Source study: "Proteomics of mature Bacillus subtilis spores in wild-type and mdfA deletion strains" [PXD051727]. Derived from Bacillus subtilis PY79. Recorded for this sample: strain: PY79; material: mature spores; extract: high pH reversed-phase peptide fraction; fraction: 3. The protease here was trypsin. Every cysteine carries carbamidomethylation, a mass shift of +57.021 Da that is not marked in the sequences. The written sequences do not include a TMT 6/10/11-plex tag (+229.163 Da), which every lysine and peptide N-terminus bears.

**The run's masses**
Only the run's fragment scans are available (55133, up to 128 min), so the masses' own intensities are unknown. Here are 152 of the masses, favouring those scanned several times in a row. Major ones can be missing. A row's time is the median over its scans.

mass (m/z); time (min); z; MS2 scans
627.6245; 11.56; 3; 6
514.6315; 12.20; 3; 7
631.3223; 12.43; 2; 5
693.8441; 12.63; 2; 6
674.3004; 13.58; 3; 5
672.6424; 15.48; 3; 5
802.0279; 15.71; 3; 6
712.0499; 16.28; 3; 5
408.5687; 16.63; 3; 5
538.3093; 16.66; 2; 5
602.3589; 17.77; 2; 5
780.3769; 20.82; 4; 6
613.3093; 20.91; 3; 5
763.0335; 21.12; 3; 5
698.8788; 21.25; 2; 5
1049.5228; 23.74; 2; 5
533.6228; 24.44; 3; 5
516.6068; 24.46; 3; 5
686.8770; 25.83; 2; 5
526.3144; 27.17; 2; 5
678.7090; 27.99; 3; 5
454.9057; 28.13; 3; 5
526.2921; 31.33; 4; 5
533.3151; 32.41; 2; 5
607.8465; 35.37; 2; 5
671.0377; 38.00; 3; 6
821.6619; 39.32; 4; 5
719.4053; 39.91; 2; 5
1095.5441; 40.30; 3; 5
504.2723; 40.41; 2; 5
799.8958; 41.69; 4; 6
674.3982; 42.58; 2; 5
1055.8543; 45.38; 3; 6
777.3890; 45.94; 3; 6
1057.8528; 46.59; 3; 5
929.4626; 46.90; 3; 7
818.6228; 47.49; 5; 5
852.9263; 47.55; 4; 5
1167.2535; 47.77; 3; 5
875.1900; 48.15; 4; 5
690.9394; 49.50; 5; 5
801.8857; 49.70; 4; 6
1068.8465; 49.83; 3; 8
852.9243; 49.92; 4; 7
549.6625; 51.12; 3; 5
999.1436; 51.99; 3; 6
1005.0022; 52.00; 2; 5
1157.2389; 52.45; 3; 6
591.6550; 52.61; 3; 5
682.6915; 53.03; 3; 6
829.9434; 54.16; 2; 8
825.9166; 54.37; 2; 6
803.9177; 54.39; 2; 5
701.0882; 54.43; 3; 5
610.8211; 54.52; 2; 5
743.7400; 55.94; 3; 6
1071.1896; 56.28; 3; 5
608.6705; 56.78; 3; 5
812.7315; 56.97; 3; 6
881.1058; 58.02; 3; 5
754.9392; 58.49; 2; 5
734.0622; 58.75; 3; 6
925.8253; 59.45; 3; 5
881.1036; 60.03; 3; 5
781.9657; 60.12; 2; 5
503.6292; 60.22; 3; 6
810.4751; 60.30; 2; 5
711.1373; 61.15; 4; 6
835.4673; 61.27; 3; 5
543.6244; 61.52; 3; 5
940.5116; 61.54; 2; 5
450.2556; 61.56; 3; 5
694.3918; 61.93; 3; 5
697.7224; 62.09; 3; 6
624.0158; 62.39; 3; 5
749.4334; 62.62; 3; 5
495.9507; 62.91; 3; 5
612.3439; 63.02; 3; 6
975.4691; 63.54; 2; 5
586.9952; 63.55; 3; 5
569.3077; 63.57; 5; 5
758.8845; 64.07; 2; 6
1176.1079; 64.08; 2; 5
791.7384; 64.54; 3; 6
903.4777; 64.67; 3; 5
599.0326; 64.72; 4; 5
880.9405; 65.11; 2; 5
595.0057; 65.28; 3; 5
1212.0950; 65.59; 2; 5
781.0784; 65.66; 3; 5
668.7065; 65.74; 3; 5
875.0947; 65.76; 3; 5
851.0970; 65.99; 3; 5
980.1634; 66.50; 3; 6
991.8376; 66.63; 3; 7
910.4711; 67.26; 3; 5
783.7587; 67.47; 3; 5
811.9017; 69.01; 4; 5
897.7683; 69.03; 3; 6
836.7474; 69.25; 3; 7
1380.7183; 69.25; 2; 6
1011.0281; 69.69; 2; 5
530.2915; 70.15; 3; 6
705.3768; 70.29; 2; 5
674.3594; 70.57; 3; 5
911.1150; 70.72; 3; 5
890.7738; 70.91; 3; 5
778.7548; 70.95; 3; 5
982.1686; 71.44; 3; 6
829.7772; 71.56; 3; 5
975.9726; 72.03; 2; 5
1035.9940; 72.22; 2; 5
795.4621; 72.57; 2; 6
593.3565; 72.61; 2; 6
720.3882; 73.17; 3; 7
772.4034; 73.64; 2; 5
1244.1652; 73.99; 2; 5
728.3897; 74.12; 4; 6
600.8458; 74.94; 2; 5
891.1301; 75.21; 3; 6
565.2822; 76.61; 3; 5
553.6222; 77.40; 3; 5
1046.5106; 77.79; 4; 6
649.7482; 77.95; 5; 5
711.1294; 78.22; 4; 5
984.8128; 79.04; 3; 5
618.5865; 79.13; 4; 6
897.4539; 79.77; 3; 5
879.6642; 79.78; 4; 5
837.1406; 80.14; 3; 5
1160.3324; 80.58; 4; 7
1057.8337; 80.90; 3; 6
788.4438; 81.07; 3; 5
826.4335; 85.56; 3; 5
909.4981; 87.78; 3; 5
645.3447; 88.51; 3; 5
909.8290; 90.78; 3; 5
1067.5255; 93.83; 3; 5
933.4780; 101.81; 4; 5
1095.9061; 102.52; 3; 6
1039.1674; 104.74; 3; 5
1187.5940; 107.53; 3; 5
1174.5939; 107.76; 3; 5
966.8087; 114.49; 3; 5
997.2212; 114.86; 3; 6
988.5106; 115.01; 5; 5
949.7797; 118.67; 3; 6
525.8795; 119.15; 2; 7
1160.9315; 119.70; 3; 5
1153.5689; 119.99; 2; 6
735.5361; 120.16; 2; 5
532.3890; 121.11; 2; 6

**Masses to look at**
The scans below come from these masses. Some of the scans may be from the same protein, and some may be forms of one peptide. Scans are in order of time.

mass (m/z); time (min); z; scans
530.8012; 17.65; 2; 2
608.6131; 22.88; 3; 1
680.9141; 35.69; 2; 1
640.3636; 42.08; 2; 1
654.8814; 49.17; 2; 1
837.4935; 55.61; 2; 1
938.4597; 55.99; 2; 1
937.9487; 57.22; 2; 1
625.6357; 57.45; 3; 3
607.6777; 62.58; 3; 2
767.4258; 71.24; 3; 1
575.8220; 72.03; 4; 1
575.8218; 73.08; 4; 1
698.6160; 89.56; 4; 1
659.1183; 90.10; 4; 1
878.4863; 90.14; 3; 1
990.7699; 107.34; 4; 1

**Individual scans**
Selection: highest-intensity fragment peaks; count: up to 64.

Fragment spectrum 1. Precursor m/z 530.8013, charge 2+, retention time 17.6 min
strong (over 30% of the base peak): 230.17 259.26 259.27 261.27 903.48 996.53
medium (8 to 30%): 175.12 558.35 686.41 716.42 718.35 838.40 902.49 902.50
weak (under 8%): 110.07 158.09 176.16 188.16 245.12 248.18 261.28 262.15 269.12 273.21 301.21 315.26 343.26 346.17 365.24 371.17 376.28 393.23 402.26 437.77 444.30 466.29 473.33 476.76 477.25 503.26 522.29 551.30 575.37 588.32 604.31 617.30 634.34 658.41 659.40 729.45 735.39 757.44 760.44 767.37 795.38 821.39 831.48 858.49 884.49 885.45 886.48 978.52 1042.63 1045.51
Top hit: LTNQAER
Probability correct: 90%
Alternative assignments: none close
Annotation: y1 at 175.12, y4 at 503.26, y5 at 617.30, y6 at 718.35, b1 at 343.26, b2 at 444.30, b3 at 558.35, b4 at 686.41, b5 at 757.44, b6 at 886.48, y1-NH3 at 158.09, a1 at 315.26, a4 at 658.41, a5 at 729.45, a6 at 858.49, prec-NH3^2 at 522.29, intact tag at 230.17

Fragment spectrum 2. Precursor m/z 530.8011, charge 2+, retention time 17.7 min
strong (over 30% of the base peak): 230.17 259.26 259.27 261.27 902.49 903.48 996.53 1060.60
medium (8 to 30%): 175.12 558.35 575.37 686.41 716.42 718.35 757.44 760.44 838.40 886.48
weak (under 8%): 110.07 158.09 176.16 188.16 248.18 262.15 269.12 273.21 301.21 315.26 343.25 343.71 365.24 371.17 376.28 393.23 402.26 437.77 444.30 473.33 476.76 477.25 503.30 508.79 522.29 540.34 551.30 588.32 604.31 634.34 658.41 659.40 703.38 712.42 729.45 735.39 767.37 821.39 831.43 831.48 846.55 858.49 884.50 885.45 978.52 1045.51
Same precursor as scan 1 and at about the same time. Recurring here: scan 1's b1, b2, b3, b4, b5, b6, y1 and y6.
Top hit: LTNQAER
Probability correct: 90%
Alternative assignments: none close
Annotation: y1 at 175.12, y6 at 718.35, b1 at 343.25, b2 at 444.30, b3 at 558.35, b4 at 686.41, b5 at 757.44, b6 at 886.48, y1-NH3 at 158.09, b3-H2O at 540.34, a1 at 315.26, a4 at 658.41, a5 at 729.45, a6 at 858.49, prec-NH3^2 at 522.29, prec at 1060.60, intact tag at 230.17

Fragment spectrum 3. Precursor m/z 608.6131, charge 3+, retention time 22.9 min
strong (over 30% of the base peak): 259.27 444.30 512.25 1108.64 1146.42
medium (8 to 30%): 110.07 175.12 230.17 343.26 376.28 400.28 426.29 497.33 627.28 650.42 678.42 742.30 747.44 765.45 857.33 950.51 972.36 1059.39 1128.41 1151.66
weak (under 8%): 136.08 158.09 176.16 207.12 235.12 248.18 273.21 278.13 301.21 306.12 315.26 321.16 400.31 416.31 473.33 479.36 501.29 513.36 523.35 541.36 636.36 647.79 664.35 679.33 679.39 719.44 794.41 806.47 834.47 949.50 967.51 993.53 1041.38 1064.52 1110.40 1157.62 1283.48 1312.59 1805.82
Top hit: LTPHSSDDDDSSYR
Probability correct: 99%
Alternative assignments: none close
Annotation: y1 at 175.12, y4 at 512.25, y5 at 627.28, y6 at 742.30, y7 at 857.33, y8 at 972.36, y9 at 1059.39, y10 at 1146.42, y11 at 1283.48, b1 at 343.26, b2 at 444.30, b3 at 541.36, b4 at 678.42, b5 at 765.45, b7 at 967.51, b10 at 1312.59, y1-NH3 at 158.09, y2-NH3 at 321.16, y9-H2O at 1041.38, y10-H2O at 1128.41, b2-H2O at 426.29, b3-H2O at 523.35, b5-H2O at 747.44, b6-H2O at 834.47, b7-H2O at 949.50, b8-H2O at 1064.52, b10-H2O^2 at 647.79, a1 at 315.26, a2 at 416.31, a3 at 513.36, a4 at 650.42, int. PH-CO at 207.12, int. PH at 235.12, immonium H at 110.07, immonium Y at 136.08, intact tag at 230.17

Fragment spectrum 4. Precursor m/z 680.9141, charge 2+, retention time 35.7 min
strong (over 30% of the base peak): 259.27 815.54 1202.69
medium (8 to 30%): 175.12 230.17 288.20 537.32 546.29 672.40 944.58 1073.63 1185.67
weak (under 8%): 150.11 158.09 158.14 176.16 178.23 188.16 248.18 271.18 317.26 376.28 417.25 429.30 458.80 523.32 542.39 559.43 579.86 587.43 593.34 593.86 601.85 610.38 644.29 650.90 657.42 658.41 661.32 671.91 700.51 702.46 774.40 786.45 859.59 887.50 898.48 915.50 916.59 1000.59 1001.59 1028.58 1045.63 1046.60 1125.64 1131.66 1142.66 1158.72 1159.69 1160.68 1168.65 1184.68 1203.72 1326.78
Top hit: KLDEELR
Probability correct: 99%
Alternative assignments: none close
Annotation: y1 at 175.12, y2 at 288.20, y3 at 417.25, y4 at 546.29, y5 at 661.32, y6 at 774.40, b1 at 587.43, b2 at 700.51, b3 at 815.54, b4 at 944.58, b5 at 1073.63, b5^2 at 537.32, b6^2 at 593.86, y1-NH3 at 158.09, y2-NH3 at 271.18, y5-NH3 at 644.29, a1 at 559.43, a4 at 916.59, a5 at 1045.63, prec-H2O^2 at 671.91, prec-NH3^2 at 672.40, intact tag at 230.17

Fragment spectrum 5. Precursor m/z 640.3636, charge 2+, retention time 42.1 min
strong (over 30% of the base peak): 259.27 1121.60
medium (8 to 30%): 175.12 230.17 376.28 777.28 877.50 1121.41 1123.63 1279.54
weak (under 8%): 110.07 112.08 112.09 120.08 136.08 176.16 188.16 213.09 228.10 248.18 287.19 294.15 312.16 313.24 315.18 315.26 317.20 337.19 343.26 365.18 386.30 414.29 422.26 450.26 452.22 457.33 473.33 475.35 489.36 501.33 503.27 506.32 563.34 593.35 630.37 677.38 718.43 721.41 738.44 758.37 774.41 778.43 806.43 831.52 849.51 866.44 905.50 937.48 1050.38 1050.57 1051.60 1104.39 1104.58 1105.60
Top hit: LASYLDNVR
Probability correct: 40%
Alternative assignments: none close
Annotation: y1 at 175.12, y7 at 866.44, y8 at 937.48, b1 at 343.26, b2 at 414.29, b3 at 501.33, b8 at 1105.60, a1 at 315.26, a2 at 386.30, a3 at 473.33, immonium R-NH3 at 112.09, immonium Y at 136.08, intact tag at 230.17
Likely interfering peptide: GYINEVK/2 at m/z 640.88, with y1 at 376.28, b2 at 450.26, y2 at 475.35, b3 at 563.34, b4 at 677.38, y4 at 718.43, b5 at 806.43, y5 at 831.52, b6 at 905.50

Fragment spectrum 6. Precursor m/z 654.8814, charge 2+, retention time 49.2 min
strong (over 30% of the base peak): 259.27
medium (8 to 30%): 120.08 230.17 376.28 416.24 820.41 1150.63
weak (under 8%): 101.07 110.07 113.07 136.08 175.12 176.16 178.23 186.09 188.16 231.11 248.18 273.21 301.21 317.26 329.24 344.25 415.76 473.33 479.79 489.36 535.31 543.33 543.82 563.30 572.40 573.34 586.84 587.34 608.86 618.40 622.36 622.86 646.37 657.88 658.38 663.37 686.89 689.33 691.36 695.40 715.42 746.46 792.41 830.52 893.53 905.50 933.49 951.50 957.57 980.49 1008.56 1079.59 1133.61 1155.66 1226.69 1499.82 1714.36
Top hit: AN[Deamidated]FQEIK
Probability correct: 99%
Alternative assignments: none close
Annotation: y1 at 376.28, y2 at 489.36, y3 at 618.40, y4 at 746.46, y5 at 893.53, y6 at 1008.56, b1 at 301.21, b2 at 416.24, b3 at 563.30, b4 at 691.36, b5 at 820.41, b6 at 933.49, a1 at 273.21, a3 at 535.31, a4 at 663.37, a5 at 792.41, a6 at 905.50, prec-NH3^2 at 646.37, immonium Q at 101.07, immonium F at 120.08, intact tag at 230.17

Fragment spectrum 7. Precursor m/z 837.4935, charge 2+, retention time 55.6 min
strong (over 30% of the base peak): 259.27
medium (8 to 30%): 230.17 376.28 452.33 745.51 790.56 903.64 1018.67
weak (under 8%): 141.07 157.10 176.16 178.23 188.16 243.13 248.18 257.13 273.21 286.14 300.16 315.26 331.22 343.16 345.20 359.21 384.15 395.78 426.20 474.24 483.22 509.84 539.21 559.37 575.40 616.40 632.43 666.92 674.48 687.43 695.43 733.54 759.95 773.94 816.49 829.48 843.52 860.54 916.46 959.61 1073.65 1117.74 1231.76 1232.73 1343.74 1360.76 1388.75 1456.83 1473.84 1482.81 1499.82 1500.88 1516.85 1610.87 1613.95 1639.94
Top hit: no peptide assigned

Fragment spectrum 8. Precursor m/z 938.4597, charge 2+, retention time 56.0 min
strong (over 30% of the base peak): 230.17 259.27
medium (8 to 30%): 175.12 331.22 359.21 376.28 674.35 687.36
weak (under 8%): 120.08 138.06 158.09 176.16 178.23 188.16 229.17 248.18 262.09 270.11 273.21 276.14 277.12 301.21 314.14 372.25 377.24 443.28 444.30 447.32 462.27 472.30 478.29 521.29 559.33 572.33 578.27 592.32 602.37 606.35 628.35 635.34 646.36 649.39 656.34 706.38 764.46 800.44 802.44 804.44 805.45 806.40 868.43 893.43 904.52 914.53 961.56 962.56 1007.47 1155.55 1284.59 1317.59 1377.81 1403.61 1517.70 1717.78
Top hit: EISSCSNFEAFQAR isolated at M+1
Probability correct: 90%
Alternative assignments: none close
Annotation: y1 at 175.12, y4 at 521.29, y5 at 592.32, y7 at 868.43, y12 at 1403.61, b1 at 359.21, b2 at 472.30, b3 at 559.33, b4 at 646.36, b5 at 806.40, b6 at 893.43, b7 at 1007.47, y1-NH3 at 158.09, b4-H2O at 628.35, a1 at 331.22, a2 at 444.30, immonium F at 120.08, intact tag at 230.17

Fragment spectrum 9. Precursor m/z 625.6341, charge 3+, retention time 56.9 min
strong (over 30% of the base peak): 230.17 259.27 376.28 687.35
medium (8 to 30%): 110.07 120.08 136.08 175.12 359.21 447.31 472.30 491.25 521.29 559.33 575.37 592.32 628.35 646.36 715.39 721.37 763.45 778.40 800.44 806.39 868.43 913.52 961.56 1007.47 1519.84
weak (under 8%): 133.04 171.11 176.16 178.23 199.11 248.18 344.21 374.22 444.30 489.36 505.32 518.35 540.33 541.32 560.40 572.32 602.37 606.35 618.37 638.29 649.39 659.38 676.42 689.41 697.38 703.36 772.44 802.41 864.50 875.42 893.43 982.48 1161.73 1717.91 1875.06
Top hit: EISSCSNFEAFQAR
Probability correct: 99%
Alternative assignments: none close
Annotation: y1 at 175.12, y3 at 374.22, y4 at 521.29, y5 at 592.32, y6 at 721.37, y7 at 868.43, y8 at 982.48, b1 at 359.21, b2 at 472.30, b3 at 559.33, b4 at 646.36, b5 at 806.39, b6 at 893.43, b7 at 1007.47, y6-H2O at 703.36, b3-H2O at 541.32, b4-H2O at 628.35, b6-H2O at 875.42, a2 at 444.30, a4 at 618.37, a5 at 778.40, immonium F at 120.08, immonium C(cam) at 133.04, intact tag at 230.17

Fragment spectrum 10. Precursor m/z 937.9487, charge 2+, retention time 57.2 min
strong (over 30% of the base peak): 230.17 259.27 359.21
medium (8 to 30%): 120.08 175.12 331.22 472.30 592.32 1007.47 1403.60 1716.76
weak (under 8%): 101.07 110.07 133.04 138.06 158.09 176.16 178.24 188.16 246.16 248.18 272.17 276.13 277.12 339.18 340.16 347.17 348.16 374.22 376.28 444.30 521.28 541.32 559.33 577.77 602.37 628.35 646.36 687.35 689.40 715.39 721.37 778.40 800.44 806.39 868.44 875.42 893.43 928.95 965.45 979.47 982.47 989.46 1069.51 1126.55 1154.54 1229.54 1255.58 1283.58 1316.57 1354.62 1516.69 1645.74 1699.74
Same neutral mass as scan 9, at another charge and at about the same time. The peaks in common include scan 9's b7, y1, y3, y4, y5, y6, y7 and y8.
Top hit: EISSCSNFEAFQAR
Probability correct: 99%
Alternative assignments: none close
Annotation: y1 at 175.12, y2 at 246.16, y3 at 374.22, y4 at 521.28, y5 at 592.32, y6 at 721.37, y7 at 868.44, y8 at 982.47, y9 at 1069.51, y10 at 1229.54, y11 at 1316.57, y12 at 1403.60, y13 at 1516.69, b1 at 359.21, b2 at 472.30, b3 at 559.33, b4 at 646.36, b5 at 806.39, b6 at 893.43, b7 at 1007.47, b8 at 1154.54, b9 at 1283.58, b10 at 1354.62, y1-NH3 at 158.09, y8-NH3 at 965.45, b3-H2O at 541.32, b4-H2O at 628.35, b6-H2O at 875.42, b7-H2O at 989.46, a1 at 331.22, a2 at 444.30, a5 at 778.40, a7 at 979.47, a8 at 1126.55, a9 at 1255.58, prec-H2O^2 at 928.95, int. FQ at 276.13, int. FE at 277.12, int. AFQ at 347.17, int. FEA at 348.16, immonium Q at 101.07, immonium F at 120.08, immonium C(cam) at 133.04, intact tag at 230.17

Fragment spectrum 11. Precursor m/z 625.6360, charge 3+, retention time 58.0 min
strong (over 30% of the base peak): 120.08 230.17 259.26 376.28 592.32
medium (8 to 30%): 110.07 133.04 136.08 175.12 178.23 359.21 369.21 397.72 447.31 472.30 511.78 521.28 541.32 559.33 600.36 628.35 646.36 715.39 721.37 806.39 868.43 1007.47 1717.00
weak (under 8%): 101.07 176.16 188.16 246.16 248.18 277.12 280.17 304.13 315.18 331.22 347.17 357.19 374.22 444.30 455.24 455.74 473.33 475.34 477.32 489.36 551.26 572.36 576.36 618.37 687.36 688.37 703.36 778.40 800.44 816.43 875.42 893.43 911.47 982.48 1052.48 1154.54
The same neutral mass as scan 10, in a different charge state. Recurring here: that scan's y1, y2, y3, y4, y5, y6, y7 and y8.
Top hit: EISSCSNFEAFQAR
Probability correct: 99%
Alternative assignments: none close
Annotation: y1 at 175.12, y2 at 246.16, y3 at 374.22, y4 at 521.28, y5 at 592.32, y6 at 721.37, y7 at 868.43, y8 at 982.48, b1 at 359.21, b2 at 472.30, b3 at 559.33, b4 at 646.36, b5 at 806.39, b6 at 893.43, b7 at 1007.47, b8 at 1154.54, y3-NH3 at 357.19, y6-H2O at 703.36, y9-NH3 at 1052.48, b3-H2O at 541.32, b4-H2O at 628.35, b6-H2O at 875.42, a1 at 331.22, a2 at 444.30, a4 at 618.37, a5 at 778.40, int. FE at 277.12, int. AFQ at 347.17, immonium Q at 101.07, immonium F at 120.08, immonium C(cam) at 133.04, intact tag at 230.17

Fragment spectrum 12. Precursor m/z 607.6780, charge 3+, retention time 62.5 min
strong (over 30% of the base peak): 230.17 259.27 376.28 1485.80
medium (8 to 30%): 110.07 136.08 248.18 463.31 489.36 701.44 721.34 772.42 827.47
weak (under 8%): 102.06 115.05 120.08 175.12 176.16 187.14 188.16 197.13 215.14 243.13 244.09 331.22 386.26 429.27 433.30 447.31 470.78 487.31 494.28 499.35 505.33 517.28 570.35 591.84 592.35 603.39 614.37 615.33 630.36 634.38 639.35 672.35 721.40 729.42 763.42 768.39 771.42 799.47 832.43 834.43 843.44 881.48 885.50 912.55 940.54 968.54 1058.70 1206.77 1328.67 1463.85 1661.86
Top hit: RGEGPTLIETISYR
Probability correct: 90%
Alternative assignments: none close
Annotation: y1 at 175.12, y5 at 639.35, y6 at 768.39, y7 at 881.48, b7 at 940.54, b7^2 at 470.78, b9^2 at 591.84, a7 at 912.55, immonium E at 102.06, immonium Y at 136.08, intact tag at 230.17

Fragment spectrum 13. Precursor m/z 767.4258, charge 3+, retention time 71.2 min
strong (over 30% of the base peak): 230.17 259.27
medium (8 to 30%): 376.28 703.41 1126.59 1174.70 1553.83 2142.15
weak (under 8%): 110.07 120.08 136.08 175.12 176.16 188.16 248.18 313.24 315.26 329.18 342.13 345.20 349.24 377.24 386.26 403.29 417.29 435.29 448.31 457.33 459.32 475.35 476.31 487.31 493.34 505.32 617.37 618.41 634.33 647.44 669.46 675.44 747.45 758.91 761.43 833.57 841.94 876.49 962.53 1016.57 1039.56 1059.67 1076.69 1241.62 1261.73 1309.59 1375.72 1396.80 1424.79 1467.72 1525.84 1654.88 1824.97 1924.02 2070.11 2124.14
Top hit: FVKPEDSYEELEK
Probability correct: 99%
Alternative assignments: none close
Annotation: y1 at 376.28, y2 at 505.32, y3 at 618.41, y4 at 747.45, y5 at 876.49, y6 at 1039.56, y7 at 1126.59, y8 at 1241.62, y10 at 1467.72, y11 at 1824.97, y12^2 at 962.53, b1 at 377.24, b2 at 476.31, b3 at 833.57, b3^2 at 417.29, b5 at 1059.67, b6 at 1174.70, b7 at 1261.73, b8 at 1424.79, b9 at 1553.83, b10^2 at 841.94, y2-H2O at 487.31, a1 at 349.24, a2 at 448.31, a8 at 1396.80, a9 at 1525.84, prec-H2O^3 at 761.43, int. PED at 342.13, immonium F at 120.08, immonium Y at 136.08, intact tag at 230.17

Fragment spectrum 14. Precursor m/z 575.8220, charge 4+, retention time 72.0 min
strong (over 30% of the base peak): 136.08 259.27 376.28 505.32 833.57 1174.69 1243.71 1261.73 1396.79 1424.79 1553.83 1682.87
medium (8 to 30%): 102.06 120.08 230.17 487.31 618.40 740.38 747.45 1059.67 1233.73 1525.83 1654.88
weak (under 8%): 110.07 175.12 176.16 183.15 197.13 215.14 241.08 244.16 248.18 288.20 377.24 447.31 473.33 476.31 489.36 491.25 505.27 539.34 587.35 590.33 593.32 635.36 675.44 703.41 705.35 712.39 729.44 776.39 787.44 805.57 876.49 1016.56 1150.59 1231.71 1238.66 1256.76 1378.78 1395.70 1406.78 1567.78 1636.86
Same neutral mass as scan 13, at another charge. Shared peaks include scan 13's b7, b8, b9, y1, y2, y3, y4 and y5.
Top hit: FVKPEDSYEELEK
Probability correct: 99%
Alternative assignments: none close
Annotation: y1 at 376.28, y2 at 505.32, y3 at 618.40, y4 at 747.45, y5 at 876.49, b1 at 377.24, b2 at 476.31, b3 at 833.57, b5 at 1059.67, b6 at 1174.69, b7 at 1261.73, b8 at 1424.79, b9 at 1553.83, b10 at 1682.87, y2-H2O at 487.31, y2-H2O^2 at 244.16, y4-H2O at 729.44, b7-H2O at 1243.71, b8-H2O at 1406.78, a3 at 805.57, a7 at 1233.73, a8 at 1396.79, a9 at 1525.83, a10 at 1654.88, immonium E at 102.06, immonium F at 120.08, immonium Y at 136.08, intact tag at 230.17

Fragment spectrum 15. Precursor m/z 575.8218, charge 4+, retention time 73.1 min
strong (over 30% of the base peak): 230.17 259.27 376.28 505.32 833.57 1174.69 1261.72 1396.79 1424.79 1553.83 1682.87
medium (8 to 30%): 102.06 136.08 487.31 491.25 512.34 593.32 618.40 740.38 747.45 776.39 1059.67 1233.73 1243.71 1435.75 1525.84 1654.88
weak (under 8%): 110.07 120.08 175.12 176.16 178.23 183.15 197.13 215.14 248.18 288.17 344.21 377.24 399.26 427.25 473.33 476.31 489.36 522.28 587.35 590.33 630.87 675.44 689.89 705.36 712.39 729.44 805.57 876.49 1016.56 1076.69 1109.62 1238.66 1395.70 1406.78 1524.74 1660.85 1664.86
Same precursor as scan 14. The peaks in common include that scan's b8, b9, b10, y1, y2, y3, y4 and y5.
Top hit: FVKPEDSYEELEK
Probability correct: 99%
Alternative assignments: none close
Annotation: y1 at 376.28, y2 at 505.32, y3 at 618.40, y4 at 747.45, y5 at 876.49, b1 at 377.24, b2 at 476.31, b3 at 833.57, b5 at 1059.67, b6 at 1174.69, b7 at 1261.72, b8 at 1424.79, b9 at 1553.83, b10 at 1682.87, y2-H2O at 487.31, y4-H2O at 729.44, b7-H2O at 1243.71, b8-H2O at 1406.78, b10-H2O at 1664.86, a3 at 805.57, a7 at 1233.73, a8 at 1396.79, a9 at 1525.84, a10 at 1654.88, immonium E at 102.06, immonium F at 120.08, immonium Y at 136.08, intact tag at 230.17

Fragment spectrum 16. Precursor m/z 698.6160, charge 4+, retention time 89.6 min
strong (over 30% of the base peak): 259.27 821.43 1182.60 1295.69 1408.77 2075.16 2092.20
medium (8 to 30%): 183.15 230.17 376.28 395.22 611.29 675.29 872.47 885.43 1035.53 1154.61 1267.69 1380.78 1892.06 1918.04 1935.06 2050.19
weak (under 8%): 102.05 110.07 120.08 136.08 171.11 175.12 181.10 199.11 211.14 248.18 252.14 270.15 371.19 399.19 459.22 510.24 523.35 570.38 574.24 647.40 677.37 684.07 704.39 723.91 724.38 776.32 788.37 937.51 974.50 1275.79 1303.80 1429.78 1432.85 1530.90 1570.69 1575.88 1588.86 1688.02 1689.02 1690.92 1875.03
Top hit: IREEDYFLIPTAEVPITN[Deamidated]M[Oxidation]HR isolated at M+1
Probability correct: 70%
Alternative assignments: none close
Annotation: y1 at 175.12, y3 at 459.22, y4 at 574.24, y5 at 675.29, y6 at 788.37, y7 at 885.43, b5 at 872.47, b6 at 1035.53, b7 at 1182.60, b8 at 1295.69, b9 at 1408.77, y3-CH4SO at 395.22, y4-CH4SO at 510.24, y5-CH4SO at 611.29, y7-CH4SO at 821.43, b11-H2O at 1588.86, a7 at 1154.61, a8 at 1267.69, a9 at 1380.78, int. PTA-H2O at 252.14, int. PTA at 270.15, int. PTAE at 399.19, immonium E at 102.05, immonium H at 110.07, immonium F at 120.08, immonium Y at 136.08, intact tag at 230.17

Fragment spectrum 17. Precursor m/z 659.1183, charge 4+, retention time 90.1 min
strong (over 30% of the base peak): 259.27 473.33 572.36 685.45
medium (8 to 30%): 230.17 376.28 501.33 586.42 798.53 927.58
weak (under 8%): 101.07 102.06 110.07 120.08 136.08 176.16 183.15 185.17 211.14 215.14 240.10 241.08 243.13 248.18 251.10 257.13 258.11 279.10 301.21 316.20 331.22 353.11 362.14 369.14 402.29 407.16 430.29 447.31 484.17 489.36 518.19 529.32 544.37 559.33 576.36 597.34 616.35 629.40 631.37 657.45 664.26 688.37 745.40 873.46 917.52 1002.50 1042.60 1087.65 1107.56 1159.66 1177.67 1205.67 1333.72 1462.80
Top hit: TVAAILEN[Deamidated]YQQEDGSVVIPK
Probability correct: 99%
Alternative assignments: none close
Annotation: y1 at 376.28, y2 at 473.33, y3 at 586.42, b1 at 331.22, b2 at 430.29, b3 at 501.33, b4 at 572.36, b5 at 685.45, b6 at 798.53, b7 at 927.58, b8 at 1042.60, b9 at 1205.67, b10 at 1333.72, a2 at 402.29, a4 at 544.37, a5 at 657.45, a9 at 1177.67, int. IP-CO at 183.15, int. IP at 211.14, int. LE-CO at 215.14, int. QE-H2O at 240.10, int. LE at 243.13, int. N[Deamidated]Y-CO at 251.10, int. QQ at 257.13, int. QE at 258.11, int. N[Deamidated]Y at 279.10, int. N[Deamidated]YQ at 407.16, immonium Q at 101.07, immonium E at 102.06, immonium Y at 136.08, intact tag at 230.17

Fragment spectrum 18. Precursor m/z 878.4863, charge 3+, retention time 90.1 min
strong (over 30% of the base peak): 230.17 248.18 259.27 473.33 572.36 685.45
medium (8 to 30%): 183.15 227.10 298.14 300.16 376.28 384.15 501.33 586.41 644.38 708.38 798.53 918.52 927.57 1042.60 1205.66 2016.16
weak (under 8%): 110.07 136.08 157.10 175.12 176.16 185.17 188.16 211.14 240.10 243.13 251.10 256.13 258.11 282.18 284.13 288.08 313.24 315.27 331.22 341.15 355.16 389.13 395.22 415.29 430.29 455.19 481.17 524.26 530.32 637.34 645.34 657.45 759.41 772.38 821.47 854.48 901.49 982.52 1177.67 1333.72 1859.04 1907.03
The same neutral mass as scan 17, in a different charge state and at about the same time. The peaks in common include scan 17's b6, b7, b8, b9, b10, y1, y2 and y3.
Top hit: TVAAILEN[Deamidated]YQQEDGSVVIPK
Probability correct: 99%
Alternative assignments: none close
Annotation: y1 at 376.28, y2 at 473.33, y3 at 586.41, b1 at 331.22, b2 at 430.29, b3 at 501.33, b4 at 572.36, b5 at 685.45, b6 at 798.53, b7 at 927.57, b8 at 1042.60, b9 at 1205.66, b10 at 1333.72, a5 at 657.45, a9 at 1177.67, int. EDGS at 389.13, immonium Y at 136.08, intact tag at 230.17

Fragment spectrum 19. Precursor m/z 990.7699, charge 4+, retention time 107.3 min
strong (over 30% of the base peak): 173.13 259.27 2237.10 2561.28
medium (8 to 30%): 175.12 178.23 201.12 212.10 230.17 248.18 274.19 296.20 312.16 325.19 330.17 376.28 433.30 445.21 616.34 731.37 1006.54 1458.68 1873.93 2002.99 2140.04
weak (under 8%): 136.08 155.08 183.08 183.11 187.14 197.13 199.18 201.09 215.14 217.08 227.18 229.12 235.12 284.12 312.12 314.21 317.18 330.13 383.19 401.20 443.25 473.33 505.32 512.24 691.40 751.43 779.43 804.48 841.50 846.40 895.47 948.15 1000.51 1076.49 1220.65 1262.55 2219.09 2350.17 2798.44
Top hit: TVEAELDTILLSIPNIPHESVPVGETEDDNVEVR isolated at M+1
Probability correct: 55%
Alternative assignments: none close
Annotation: y1 at 175.12, y2 at 274.19, y5 at 616.34, y6 at 731.37, y7 at 846.40, y9 at 1076.49, y11 at 1262.55, y13 at 1458.68, intact tag at 230.17

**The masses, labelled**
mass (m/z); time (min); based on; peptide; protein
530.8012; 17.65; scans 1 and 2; LTNQAER; serS
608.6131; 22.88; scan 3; LTPHSSDDDDSSYR; bfmBAA
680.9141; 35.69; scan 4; KLDEELR; serS
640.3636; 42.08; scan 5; LASYLDNVR (only a guess); -
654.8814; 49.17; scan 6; AN[Deamidated]FQEIK; serS
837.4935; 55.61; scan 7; unknown; -
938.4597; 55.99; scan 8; EISSCSNFEAFQAR isolated at M+1; serS
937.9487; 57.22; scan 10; EISSCSNFEAFQAR; serS
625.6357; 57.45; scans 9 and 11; EISSCSNFEAFQAR; serS
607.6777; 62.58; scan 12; RGEGPTLIETISYR; bfmBAA
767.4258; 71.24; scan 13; FVKPEDSYEELEK; serS
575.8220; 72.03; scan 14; FVKPEDSYEELEK; serS
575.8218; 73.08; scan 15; FVKPEDSYEELEK; serS
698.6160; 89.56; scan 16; IREEDYFLIPTAEVPITN[Deamidated]M[Oxidation]HR isolated at M+1 (uncertain); serS, if the peptide is right
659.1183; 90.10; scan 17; TVAAILEN[Deamidated]YQQEDGSVVIPK; serS
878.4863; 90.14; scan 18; TVAAILEN[Deamidated]YQQEDGSVVIPK; serS
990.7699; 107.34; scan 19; TVEAELDTILLSIPNIPHESVPVGETEDDNVEVR isolated at M+1 (uncertain); serS, if the peptide is right

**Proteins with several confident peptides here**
- Scans 1, 2, 4, 6, 8, 9, 10, 11, 13, 14, 15, 17 and 18: 6 peptides of Serine--tRNA ligase (serS, P37464). These scans cover residues 9-15, 85-91, 289-308, 349-362 and 392-411 of its 425 residues. Scans 16 and 19 may belong here too.
- Scans 3 and 12: 2 peptides of 2-oxoisovalerate dehydrogenase subunit alpha (bfmBAA, P37940). These scans cover residues 235-262 of its 330 residues.